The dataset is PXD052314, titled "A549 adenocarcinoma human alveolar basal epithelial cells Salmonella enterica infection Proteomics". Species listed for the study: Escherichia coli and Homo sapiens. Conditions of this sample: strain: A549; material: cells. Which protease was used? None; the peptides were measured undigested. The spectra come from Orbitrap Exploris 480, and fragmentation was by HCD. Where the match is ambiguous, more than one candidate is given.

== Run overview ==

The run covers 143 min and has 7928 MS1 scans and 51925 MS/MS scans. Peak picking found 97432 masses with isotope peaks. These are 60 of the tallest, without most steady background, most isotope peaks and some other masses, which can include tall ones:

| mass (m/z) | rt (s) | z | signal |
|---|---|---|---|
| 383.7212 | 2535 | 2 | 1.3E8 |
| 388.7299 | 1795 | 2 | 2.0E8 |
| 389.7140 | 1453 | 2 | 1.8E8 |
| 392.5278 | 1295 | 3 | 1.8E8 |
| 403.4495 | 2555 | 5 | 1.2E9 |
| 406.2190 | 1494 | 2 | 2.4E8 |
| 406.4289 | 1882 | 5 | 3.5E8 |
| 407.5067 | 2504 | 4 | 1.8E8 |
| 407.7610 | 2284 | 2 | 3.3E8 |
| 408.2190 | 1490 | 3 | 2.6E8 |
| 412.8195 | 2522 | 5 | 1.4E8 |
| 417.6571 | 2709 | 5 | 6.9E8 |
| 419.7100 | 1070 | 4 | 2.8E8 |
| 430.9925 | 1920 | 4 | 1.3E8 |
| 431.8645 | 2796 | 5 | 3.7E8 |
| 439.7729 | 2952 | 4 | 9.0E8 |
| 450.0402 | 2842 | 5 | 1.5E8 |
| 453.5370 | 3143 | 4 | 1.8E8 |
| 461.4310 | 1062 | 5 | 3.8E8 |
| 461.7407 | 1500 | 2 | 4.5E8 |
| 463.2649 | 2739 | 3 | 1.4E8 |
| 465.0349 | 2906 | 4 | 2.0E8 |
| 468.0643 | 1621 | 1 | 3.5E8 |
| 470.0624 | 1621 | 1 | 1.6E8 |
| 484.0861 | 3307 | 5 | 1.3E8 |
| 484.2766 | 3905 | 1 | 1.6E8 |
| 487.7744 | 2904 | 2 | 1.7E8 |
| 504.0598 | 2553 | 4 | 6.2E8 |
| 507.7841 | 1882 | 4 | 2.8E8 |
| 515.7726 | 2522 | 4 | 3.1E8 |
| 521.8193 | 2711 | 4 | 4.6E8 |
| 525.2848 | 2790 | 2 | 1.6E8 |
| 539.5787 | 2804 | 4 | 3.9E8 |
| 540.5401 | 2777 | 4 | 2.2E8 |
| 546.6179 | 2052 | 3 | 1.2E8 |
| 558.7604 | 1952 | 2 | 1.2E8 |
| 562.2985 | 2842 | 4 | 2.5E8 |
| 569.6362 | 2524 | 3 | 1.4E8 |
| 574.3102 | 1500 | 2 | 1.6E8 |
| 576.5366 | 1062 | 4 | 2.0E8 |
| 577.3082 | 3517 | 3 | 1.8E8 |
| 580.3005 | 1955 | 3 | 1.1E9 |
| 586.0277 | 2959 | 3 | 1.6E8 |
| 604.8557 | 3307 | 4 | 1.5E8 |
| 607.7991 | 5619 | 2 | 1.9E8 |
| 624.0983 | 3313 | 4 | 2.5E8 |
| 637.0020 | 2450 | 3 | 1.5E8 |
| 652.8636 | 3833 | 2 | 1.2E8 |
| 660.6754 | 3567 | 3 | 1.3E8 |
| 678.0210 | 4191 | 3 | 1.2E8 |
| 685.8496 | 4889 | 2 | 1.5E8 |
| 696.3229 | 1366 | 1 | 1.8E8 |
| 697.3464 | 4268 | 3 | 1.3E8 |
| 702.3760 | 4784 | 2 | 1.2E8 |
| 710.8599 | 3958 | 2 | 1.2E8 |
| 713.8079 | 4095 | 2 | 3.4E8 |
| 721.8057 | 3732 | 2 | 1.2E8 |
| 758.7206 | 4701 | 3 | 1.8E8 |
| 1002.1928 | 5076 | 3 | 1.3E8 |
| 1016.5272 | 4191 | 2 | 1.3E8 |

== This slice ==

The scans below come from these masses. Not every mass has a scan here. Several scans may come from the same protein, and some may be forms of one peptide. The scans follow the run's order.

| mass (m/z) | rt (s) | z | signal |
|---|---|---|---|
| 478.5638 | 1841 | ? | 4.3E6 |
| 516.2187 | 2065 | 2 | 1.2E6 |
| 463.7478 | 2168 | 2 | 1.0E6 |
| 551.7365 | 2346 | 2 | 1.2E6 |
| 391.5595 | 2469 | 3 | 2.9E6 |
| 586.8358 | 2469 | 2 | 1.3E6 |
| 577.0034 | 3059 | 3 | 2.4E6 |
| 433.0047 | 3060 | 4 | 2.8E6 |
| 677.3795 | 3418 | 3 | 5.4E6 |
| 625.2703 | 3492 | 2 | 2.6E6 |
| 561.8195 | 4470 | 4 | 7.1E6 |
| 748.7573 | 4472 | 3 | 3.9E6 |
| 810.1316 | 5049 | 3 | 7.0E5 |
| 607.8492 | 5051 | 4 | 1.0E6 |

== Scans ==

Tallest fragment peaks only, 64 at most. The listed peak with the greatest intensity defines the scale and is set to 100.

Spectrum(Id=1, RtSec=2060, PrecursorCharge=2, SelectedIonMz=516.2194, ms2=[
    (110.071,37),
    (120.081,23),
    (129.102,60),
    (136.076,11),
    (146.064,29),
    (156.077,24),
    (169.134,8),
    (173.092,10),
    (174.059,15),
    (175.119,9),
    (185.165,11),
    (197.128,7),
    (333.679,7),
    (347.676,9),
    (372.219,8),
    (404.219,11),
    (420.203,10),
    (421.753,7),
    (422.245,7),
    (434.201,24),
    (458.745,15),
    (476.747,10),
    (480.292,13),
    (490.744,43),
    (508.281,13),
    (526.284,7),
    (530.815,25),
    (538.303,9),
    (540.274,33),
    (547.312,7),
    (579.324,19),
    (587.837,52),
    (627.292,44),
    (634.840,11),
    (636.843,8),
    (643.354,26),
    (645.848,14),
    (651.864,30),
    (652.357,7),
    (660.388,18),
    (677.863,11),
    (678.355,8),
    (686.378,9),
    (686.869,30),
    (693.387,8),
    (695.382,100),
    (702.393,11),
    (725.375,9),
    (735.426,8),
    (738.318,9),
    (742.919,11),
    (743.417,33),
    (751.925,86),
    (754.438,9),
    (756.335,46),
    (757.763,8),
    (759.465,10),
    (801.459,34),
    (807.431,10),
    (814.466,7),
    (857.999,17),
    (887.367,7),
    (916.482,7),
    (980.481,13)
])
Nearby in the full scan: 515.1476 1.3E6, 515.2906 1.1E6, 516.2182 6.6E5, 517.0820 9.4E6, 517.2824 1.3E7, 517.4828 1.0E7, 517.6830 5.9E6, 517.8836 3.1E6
Sequence: SGMESYCVR
ID confidence: 85%
Peak identities: Y immonium 136.076; y1 175.119; y5 627.292; y6-H2O 738.318; y6 756.335; y7 887.367

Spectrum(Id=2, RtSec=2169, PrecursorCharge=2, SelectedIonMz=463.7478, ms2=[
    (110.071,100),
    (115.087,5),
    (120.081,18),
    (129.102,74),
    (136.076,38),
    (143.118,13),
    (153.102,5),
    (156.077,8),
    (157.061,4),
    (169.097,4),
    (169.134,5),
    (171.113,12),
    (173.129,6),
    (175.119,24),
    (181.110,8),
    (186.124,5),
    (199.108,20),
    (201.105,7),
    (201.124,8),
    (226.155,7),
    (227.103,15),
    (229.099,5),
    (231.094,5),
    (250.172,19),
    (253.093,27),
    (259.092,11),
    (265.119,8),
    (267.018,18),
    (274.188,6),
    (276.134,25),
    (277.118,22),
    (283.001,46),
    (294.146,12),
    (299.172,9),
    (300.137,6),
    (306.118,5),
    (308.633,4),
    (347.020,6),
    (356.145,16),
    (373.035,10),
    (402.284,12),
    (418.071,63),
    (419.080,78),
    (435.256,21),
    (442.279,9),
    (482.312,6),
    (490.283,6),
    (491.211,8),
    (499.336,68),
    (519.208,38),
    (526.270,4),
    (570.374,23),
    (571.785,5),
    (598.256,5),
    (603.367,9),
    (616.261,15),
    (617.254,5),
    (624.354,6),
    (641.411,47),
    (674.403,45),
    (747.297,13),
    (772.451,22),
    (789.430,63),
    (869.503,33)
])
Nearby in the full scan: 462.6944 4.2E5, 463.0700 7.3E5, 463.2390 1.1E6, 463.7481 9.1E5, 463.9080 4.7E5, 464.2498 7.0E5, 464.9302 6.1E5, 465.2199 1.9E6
Sequence: HDALCVIR
ID confidence: 95%
Peak identities: H immonium 110.071; y1 175.119; b2 253.093; b3-H2O 306.118; y4 490.283; y5 603.367; y6 674.403; y7 789.430

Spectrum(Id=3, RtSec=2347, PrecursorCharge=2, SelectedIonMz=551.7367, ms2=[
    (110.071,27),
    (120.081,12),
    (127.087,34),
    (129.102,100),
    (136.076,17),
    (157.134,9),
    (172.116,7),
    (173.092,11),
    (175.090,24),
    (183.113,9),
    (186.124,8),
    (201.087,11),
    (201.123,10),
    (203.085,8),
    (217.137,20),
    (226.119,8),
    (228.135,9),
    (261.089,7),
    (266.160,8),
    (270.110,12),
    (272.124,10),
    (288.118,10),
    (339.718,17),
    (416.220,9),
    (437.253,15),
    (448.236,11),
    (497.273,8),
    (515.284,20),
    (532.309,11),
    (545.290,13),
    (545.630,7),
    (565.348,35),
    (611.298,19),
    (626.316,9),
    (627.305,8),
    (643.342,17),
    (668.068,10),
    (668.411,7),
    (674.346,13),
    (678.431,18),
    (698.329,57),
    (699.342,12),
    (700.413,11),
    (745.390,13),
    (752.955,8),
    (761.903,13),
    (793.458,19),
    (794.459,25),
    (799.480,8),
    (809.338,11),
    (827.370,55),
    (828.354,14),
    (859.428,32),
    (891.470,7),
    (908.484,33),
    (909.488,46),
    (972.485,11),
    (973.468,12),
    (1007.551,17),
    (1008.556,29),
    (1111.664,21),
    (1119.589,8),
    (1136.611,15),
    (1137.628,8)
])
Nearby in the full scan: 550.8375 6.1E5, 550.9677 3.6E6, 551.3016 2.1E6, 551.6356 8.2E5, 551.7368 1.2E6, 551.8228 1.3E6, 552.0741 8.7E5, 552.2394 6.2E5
Sequence: SGMESYCVRA
ID confidence: 90%
Peak identities: Y immonium 136.076; y4 448.236; y5 611.298; y6 698.329; y7 827.370
Another precursor seems to contribute: KGTEVQVDDIKRVY, charge 3, m/z 550.63; its peaks: b2 186.124; y3 437.253; b5 515.284; y4 565.348; b6 643.342; y5 678.431; y6 793.458; y7 908.484; y8 1007.551

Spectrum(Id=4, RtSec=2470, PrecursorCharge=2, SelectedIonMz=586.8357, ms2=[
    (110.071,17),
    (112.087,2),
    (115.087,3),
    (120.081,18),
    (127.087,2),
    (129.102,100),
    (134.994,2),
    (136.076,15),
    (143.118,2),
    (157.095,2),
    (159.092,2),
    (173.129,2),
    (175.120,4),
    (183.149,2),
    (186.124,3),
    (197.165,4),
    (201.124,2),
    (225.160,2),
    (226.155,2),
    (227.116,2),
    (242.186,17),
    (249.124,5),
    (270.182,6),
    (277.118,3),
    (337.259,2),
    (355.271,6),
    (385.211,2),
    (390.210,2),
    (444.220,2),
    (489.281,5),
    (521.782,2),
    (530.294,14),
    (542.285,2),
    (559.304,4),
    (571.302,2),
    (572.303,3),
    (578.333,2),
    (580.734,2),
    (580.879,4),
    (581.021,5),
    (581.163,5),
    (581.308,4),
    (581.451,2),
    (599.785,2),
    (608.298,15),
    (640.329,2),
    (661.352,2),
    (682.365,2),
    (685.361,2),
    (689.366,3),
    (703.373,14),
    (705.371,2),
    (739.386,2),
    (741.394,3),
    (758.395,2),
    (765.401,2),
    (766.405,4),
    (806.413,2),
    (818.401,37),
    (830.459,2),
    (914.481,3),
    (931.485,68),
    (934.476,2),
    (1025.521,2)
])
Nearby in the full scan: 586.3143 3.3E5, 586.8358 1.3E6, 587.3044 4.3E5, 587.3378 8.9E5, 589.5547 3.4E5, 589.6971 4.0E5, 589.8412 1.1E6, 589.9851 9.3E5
Sequence: LKIDDVVNTR
ID confidence: 99%
Peak identities: R-NH3 immonium 112.087; y1 175.120; b2-NH3 225.160; b2 242.186; b3-H2O 337.259; b3 355.271; y3 390.210; y4 489.281; y9-NH3++ 521.782; y9++ 530.294; y6-H2O 685.361; y6 703.373; y7 818.401; y8 931.485

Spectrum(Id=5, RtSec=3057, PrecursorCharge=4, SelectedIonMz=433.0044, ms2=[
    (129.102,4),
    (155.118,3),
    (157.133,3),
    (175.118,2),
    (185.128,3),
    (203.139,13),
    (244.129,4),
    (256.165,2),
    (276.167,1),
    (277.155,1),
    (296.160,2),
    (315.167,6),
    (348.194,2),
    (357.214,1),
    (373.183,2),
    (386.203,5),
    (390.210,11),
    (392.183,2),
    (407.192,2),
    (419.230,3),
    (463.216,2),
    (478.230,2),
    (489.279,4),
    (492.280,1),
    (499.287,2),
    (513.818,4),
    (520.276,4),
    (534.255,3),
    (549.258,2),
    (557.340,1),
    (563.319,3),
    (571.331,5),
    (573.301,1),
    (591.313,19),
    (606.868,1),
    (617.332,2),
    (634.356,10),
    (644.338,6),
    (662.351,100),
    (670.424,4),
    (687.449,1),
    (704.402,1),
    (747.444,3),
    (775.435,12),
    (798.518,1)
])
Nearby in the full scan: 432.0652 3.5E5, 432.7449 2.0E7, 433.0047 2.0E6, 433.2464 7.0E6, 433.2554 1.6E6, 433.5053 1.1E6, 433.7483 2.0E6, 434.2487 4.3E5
Against scan 4, this peptide measures about 556.33 Da heavier. The peaks in common include that scan's y1, y3 and y4. Moved by the same mass: that scan's b2 to 798.518 (b7 here).
Sequence: TVRSILKIDDVVNTR
ID confidence: 90%
Peak identities: y1 175.118; y2 276.167; y3-NH3 373.183; y3 390.210; y4 489.279; b9++ 513.818; b5 557.340; b10++ 571.331; b6 670.424; b7 798.518

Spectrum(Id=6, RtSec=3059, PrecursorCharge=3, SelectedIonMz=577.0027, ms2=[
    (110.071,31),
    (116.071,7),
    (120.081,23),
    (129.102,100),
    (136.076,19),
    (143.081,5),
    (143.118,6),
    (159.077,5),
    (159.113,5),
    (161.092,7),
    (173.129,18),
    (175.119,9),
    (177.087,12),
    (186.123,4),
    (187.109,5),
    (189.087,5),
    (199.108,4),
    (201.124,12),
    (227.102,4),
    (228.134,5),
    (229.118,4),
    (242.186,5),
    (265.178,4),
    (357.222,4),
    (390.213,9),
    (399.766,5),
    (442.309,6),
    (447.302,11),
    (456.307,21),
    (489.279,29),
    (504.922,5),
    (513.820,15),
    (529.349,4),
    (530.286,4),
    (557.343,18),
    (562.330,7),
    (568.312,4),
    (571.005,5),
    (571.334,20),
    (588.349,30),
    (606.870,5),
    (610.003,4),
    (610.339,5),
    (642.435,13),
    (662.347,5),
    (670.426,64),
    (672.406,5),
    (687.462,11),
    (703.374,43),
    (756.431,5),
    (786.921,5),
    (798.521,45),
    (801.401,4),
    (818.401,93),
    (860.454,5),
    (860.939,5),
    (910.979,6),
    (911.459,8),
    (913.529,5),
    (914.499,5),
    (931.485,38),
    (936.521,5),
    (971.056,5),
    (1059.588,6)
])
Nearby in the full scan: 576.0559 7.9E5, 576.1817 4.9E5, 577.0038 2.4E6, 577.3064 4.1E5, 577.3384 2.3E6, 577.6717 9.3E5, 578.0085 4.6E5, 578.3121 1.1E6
Same neutral mass as scan 5, at another charge and at about the same time. The peaks in common include that scan's b5, b6, b7, b9++, b10++, y1, y3 and y4.
Sequence: TVRSILKIDDVVNTR
ID confidence: 99%
Peak identities: a2 173.129; y1 175.119; b2 201.124; int. ID 229.118; int. LK 242.186; b3 357.222; y3 390.213; b7++ 399.766; b8-H2O++ 447.302; b8++ 456.307; y4 489.279; b9++ 513.820; a5 529.349; b5 557.343; b10-H2O++ 562.330; precursor-H2O+++ 571.005; b10++ 571.334; y5 588.349; a6 642.435; b6 670.426; y6 703.374; y13-NH3++ 756.431; b7 798.521; y7 818.401; y8 931.485; y9 1059.588

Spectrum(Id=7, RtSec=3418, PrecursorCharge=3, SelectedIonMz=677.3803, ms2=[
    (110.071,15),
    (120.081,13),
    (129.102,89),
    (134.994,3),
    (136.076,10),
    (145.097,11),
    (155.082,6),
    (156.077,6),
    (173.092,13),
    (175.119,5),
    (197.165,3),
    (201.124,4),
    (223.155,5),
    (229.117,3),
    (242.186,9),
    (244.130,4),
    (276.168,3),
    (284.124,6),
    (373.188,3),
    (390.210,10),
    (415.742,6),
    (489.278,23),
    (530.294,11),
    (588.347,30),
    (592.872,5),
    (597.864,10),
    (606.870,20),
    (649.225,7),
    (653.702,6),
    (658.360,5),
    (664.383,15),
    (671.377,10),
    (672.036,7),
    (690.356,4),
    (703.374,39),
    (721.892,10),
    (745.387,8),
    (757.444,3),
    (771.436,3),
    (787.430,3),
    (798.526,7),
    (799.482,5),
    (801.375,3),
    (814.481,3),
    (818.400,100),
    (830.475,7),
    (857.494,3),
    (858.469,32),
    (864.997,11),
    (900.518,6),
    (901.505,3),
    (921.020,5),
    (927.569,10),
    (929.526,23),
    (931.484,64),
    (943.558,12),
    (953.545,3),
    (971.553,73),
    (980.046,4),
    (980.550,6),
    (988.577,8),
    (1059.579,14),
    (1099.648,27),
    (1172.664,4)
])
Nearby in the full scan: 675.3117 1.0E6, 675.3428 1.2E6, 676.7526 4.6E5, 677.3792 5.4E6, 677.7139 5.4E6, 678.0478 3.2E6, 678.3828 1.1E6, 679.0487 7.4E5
Against scan 5, this peptide measures about 301.13 Da heavier. Recurring here: that scan's y1, y2, y3 and y4. Moved by the same mass, divided by the ion's charge: that scan's b5 to 858.469 (b8 here), b6 to 971.553 (b9 here), b7 to 1099.648 (b10 here), b9++ to 664.383 (b12++ here), b10++ to 721.892 (b13++ here).
Sequence: ATETVRSILKIDDVVNTR
ID confidence: 99%
Peak identities: a2 145.097; b2-H2O 155.082; b2 173.092; y1 175.119; int. TV 201.124; int. ID 229.117; int. LK 242.186; y2 276.168; b3-H2O 284.124; y3 390.210; y4 489.278; y9++ 530.294; y5 588.347; b11-H2O++ 597.864; b11++ 606.870; y17+++ 653.702; b12++ 664.383; precursor-H2O+++ 671.377; y6 703.374; b13++ 721.892; b7 745.387; b14++ 771.436; y7-NH3 801.375; y14++ 814.481; y7 818.400; a8 830.475; b8 858.469; y15++ 864.997; y16-NH3++ 921.020; y16++ 929.526; y8 931.484; a9 943.558; b9-H2O 953.545; b9 971.553; y17++ 980.046; y17++ iso1 980.550; y9 1059.579; b10 1099.648; y10 1172.664

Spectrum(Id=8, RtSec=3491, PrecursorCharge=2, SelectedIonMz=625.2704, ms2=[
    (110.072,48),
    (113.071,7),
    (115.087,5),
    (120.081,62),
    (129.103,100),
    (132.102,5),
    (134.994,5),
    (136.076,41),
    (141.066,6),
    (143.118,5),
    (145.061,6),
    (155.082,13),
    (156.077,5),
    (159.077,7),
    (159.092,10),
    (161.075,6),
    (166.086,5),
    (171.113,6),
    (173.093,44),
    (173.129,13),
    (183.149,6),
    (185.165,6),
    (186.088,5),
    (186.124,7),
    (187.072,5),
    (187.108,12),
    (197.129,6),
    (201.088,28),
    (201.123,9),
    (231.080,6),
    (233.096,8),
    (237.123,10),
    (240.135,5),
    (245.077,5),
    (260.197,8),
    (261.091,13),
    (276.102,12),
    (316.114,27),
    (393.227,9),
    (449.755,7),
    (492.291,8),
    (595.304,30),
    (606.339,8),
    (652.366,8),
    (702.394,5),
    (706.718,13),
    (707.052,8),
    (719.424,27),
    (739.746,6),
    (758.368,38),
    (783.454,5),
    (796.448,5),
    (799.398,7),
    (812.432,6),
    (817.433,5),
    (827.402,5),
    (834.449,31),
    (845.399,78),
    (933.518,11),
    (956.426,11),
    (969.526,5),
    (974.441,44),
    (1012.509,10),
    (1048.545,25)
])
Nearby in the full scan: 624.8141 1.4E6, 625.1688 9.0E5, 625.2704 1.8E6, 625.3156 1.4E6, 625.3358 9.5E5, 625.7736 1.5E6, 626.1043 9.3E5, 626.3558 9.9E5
Compared with scan 3, the neutral mass is about 147.07 Da heavier. Shifted by that mass: scan 3's y4 to 595.304 (y5 here), y5 to 758.368 (y6 here), y6 to 845.399 (y7 here), y7 to 974.441 (y8 here).
Sequence: SGMESYCVRAF
ID confidence: 99%
Peak identities: F immonium 120.081; Y immonium 136.076; b2 145.061; y1 166.086; y2 237.123; b3 276.102; y3 393.227; y4 492.291; y5 595.304; y6 758.368; y7 845.399; y8-H2O 956.426; y8 974.441
Another precursor seems to contribute: AEDVDLRVNFA, charge 2, m/z 624.82; its peaks: b2 201.088; b3 316.114; y5 606.339; y6 719.424; b7 799.398; y7 834.449; y8 933.518; b9 1012.509; y9 1048.545

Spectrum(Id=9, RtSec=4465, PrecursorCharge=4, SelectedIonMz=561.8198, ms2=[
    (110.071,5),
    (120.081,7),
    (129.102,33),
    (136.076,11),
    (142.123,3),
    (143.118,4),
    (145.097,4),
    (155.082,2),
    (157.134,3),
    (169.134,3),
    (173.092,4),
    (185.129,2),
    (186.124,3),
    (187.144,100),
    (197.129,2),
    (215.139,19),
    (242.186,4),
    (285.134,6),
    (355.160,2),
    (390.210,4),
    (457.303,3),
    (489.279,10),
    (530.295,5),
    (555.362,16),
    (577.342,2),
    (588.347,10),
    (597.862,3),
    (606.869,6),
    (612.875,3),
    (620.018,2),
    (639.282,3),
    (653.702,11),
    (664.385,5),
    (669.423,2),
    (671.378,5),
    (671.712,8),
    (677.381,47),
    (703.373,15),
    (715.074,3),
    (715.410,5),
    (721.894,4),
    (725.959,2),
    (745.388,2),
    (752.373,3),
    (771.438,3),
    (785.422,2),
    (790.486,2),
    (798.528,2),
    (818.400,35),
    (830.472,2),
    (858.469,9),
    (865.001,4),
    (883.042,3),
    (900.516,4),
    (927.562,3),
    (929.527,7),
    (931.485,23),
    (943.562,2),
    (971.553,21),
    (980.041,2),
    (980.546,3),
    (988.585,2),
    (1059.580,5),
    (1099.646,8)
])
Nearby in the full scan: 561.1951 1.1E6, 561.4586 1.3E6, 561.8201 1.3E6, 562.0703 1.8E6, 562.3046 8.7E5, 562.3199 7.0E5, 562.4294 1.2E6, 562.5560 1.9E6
Relative to scan 7, the neutral mass is about 214.13 Da heavier. Recurring here: scan 7's y7, y8, y9, y9++, y15++, y16++, y17++ and y17+++.
Sequence: TLATETVRSILKIDDVVNTR
ID confidence: 99%
Peak identities: int. AT-CO 145.097; int. AT-H2O 155.082; int. LA-CO 157.134; int. AT 173.092; int. LA 185.129; a2 187.144; b2-H2O 197.129; b2 215.139; int. LK 242.186; y3 390.210; y4 489.279; y9++ 530.295; y5 588.347; y16+++ 620.018; y17+++ 653.702; y18+++ 677.381; y6 703.373; y19+++ 715.074; y19+++ iso1 715.410; y7 818.400; y15++ 865.001; y16++ 929.527; y8 931.485; y17++ 980.041; y17++ iso1 980.546; y9 1059.580

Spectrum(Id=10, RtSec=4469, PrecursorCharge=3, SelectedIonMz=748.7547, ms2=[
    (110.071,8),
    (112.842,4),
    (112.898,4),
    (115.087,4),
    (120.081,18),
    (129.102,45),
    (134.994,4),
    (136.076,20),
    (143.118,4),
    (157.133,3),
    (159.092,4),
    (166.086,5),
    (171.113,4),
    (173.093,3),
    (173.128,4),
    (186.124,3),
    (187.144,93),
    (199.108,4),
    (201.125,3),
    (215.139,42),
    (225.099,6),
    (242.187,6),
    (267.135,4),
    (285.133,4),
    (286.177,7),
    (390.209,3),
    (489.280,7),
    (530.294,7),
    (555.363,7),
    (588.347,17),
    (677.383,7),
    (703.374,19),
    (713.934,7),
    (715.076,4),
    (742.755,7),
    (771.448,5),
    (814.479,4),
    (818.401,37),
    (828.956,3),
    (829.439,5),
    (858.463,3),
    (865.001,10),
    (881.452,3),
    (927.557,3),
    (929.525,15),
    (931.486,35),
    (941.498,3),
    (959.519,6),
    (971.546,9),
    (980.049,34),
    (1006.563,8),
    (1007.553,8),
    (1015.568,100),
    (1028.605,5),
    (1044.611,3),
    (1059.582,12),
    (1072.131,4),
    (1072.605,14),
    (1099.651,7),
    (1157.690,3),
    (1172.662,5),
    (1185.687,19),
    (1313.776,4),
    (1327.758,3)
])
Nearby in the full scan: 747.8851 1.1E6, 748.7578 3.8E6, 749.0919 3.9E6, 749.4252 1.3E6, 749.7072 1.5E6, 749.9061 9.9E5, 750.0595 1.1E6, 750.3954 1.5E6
Same neutral mass as scan 9, at another charge and at about the same time. Recurring here: that scan's y8, y9, y9++, y15++, y16++, y17++, y18+++ and y19+++.
Sequence: TLATETVRSILKIDDVVNTR
ID confidence: 99%
Peak identities: int. AT 173.093; int. TV-CO 173.128; a2 187.144; int. TV 201.125; b2 215.139; int. LK 242.187; b3 286.177; y3 390.209; y4 489.280; y9++ 530.294; y5 588.347; y18+++ 677.383; y6 703.374; b13++ 713.934; y19+++ 715.076; precursor-H2O+++ 742.755; b14++ 771.448; y14++ 814.479; y7 818.401; b15++ 828.956; y15++ 865.001; y16++ 929.525; y8 931.486; b9-H2O 941.498; b9 959.519; y17++ 980.049; y18-H2O++ 1006.563; y18++ 1015.568; a10 1044.611; y9 1059.582; b10 1072.605; a11 1157.690; y10 1172.662; b11 1185.687; b12 1313.776

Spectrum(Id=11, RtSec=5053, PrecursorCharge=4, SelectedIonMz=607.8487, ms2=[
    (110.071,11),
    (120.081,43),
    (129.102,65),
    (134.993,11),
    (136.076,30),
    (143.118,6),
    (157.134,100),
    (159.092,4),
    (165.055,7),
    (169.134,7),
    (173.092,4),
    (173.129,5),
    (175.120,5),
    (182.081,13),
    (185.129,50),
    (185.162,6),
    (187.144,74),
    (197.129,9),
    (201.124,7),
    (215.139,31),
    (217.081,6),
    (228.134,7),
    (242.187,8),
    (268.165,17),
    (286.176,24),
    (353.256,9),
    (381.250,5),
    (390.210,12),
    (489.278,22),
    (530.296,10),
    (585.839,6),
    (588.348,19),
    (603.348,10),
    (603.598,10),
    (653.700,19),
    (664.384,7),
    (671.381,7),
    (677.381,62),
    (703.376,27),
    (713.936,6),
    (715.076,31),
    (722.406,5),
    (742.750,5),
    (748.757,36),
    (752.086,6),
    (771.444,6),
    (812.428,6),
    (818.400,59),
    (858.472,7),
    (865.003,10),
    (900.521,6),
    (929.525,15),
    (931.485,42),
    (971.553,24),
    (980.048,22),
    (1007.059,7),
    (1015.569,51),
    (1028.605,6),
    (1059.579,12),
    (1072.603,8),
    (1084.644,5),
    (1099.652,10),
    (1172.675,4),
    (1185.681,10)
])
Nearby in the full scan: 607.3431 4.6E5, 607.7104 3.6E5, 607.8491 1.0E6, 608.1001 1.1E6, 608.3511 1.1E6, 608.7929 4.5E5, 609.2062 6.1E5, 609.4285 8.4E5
Against scan 9, this peptide measures about 184.12 Da heavier. The peaks in common include scan 9's y9, y9++, y15++, y16++, y17++, y17+++, y18+++ and y19+++.
Sequence: ALTLATETVRSILKIDDVVNTR
ID confidence: 99%
Peak identities: a2 157.134; int. AT 173.092; int. TV-CO 173.129; y1 175.120; b2 185.129; int. LT-CO 187.144; int. LT-H2O 197.129; int. TV 201.124; int. LT 215.139; int. LK 242.187; b3-H2O 268.165; b3 286.176; b4-H2O 381.250; y3 390.210; y4 489.278; y9++ 530.296; y5 588.348; precursor-H2O++++ 603.348; precursor-NH3++++ 603.598; y17+++ 653.700; y18+++ 677.381; y6 703.376; y19+++ 715.076; y20+++ 748.757; b21+++ 752.086; y7 818.400; y15++ 865.003; y16++ 929.525; y8 931.485; y17++ 980.048; y18-NH3++ 1007.059; y18++ 1015.569; y9 1059.579; y10 1172.675

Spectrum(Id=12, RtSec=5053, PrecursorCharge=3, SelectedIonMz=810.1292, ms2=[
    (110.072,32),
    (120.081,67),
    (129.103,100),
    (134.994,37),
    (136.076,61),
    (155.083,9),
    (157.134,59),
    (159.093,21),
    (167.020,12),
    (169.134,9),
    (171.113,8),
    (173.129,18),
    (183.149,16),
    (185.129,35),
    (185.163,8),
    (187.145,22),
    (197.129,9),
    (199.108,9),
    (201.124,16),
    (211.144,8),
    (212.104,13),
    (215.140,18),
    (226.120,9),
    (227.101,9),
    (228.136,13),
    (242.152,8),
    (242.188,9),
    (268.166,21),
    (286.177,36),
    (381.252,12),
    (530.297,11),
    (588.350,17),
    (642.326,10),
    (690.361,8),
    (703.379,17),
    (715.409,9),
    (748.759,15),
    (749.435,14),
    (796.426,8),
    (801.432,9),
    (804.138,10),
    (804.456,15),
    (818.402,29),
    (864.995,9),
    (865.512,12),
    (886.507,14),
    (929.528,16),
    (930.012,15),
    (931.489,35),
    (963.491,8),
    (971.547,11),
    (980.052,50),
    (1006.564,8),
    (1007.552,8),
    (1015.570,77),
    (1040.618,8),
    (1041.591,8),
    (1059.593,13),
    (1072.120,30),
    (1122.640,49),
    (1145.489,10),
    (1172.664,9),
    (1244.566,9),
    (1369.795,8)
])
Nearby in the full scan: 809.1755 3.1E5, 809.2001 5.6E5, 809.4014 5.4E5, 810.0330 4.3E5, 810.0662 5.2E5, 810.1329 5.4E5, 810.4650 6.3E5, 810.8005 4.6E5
The same neutral mass as scan 11, in a different charge state and at about the same time. Recurring here: scan 11's y9, y9++, y10, y15++, y16++, y17++, y18++ and y20+++.
Sequence: ALTLATETVRSILKIDDVVNTR
ID confidence: 99%
Peak identities: a2 157.134; int. TV-CO 173.129; b2 185.129; int. LT-CO 187.145; int. LT-H2O 197.129; int. TV 201.124; int. LT 215.140; int. LK 242.188; b3-H2O 268.166; b3 286.177; b4-H2O 381.252; y9++ 530.297; y5 588.350; y6 703.379; y20+++ 748.759; b8 801.432; precursor-H2O+++ 804.138; precursor-NH3+++ 804.456; y7 818.402; y15++ 864.995; y16++ 929.528; y8 931.489; y17-NH3++ 971.547; y17++ 980.052; y18-H2O++ 1006.564; y18++ 1015.570; y9 1059.593; y19++ 1072.120; y20++ 1122.640; y10 1172.664; b13 1369.795

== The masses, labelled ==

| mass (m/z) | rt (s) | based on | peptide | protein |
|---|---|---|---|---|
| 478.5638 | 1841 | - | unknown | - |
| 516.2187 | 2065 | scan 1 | SGMESYCVR | CCT4 |
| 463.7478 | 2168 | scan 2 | HDALCVIR | CCT4 (or a close relative) |
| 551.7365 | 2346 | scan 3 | SGMESYCVRA | CCT4 |
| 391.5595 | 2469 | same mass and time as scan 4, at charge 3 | LKIDDVVNTR | CCT4 |
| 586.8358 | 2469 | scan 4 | LKIDDVVNTR | CCT4 |
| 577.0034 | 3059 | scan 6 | TVRSILKIDDVVNTR | CCT4 |
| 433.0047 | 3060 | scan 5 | TVRSILKIDDVVNTR | CCT4 |
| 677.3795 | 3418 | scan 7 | ATETVRSILKIDDVVNTR | CCT4 |
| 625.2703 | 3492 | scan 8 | SGMESYCVRAF | CCT4 |
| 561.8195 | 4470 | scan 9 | TLATETVRSILKIDDVVNTR | CCT4 |
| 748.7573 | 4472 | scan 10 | TLATETVRSILKIDDVVNTR | CCT4 |
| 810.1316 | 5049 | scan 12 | ALTLATETVRSILKIDDVVNTR | CCT4 |
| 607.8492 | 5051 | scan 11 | ALTLATETVRSILKIDDVVNTR | CCT4 |

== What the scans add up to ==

- Scans 1, 2, 3, 4, 5, 6, 7, 8, 9, 10, 11 and 12: 9 peptides of T-complex protein 1 subunit delta (CCT4, P50991). These scans cover residues 406-413, 444-454 and 518-539 of its 539 residues. 1 of the peptides could also come from a close relative.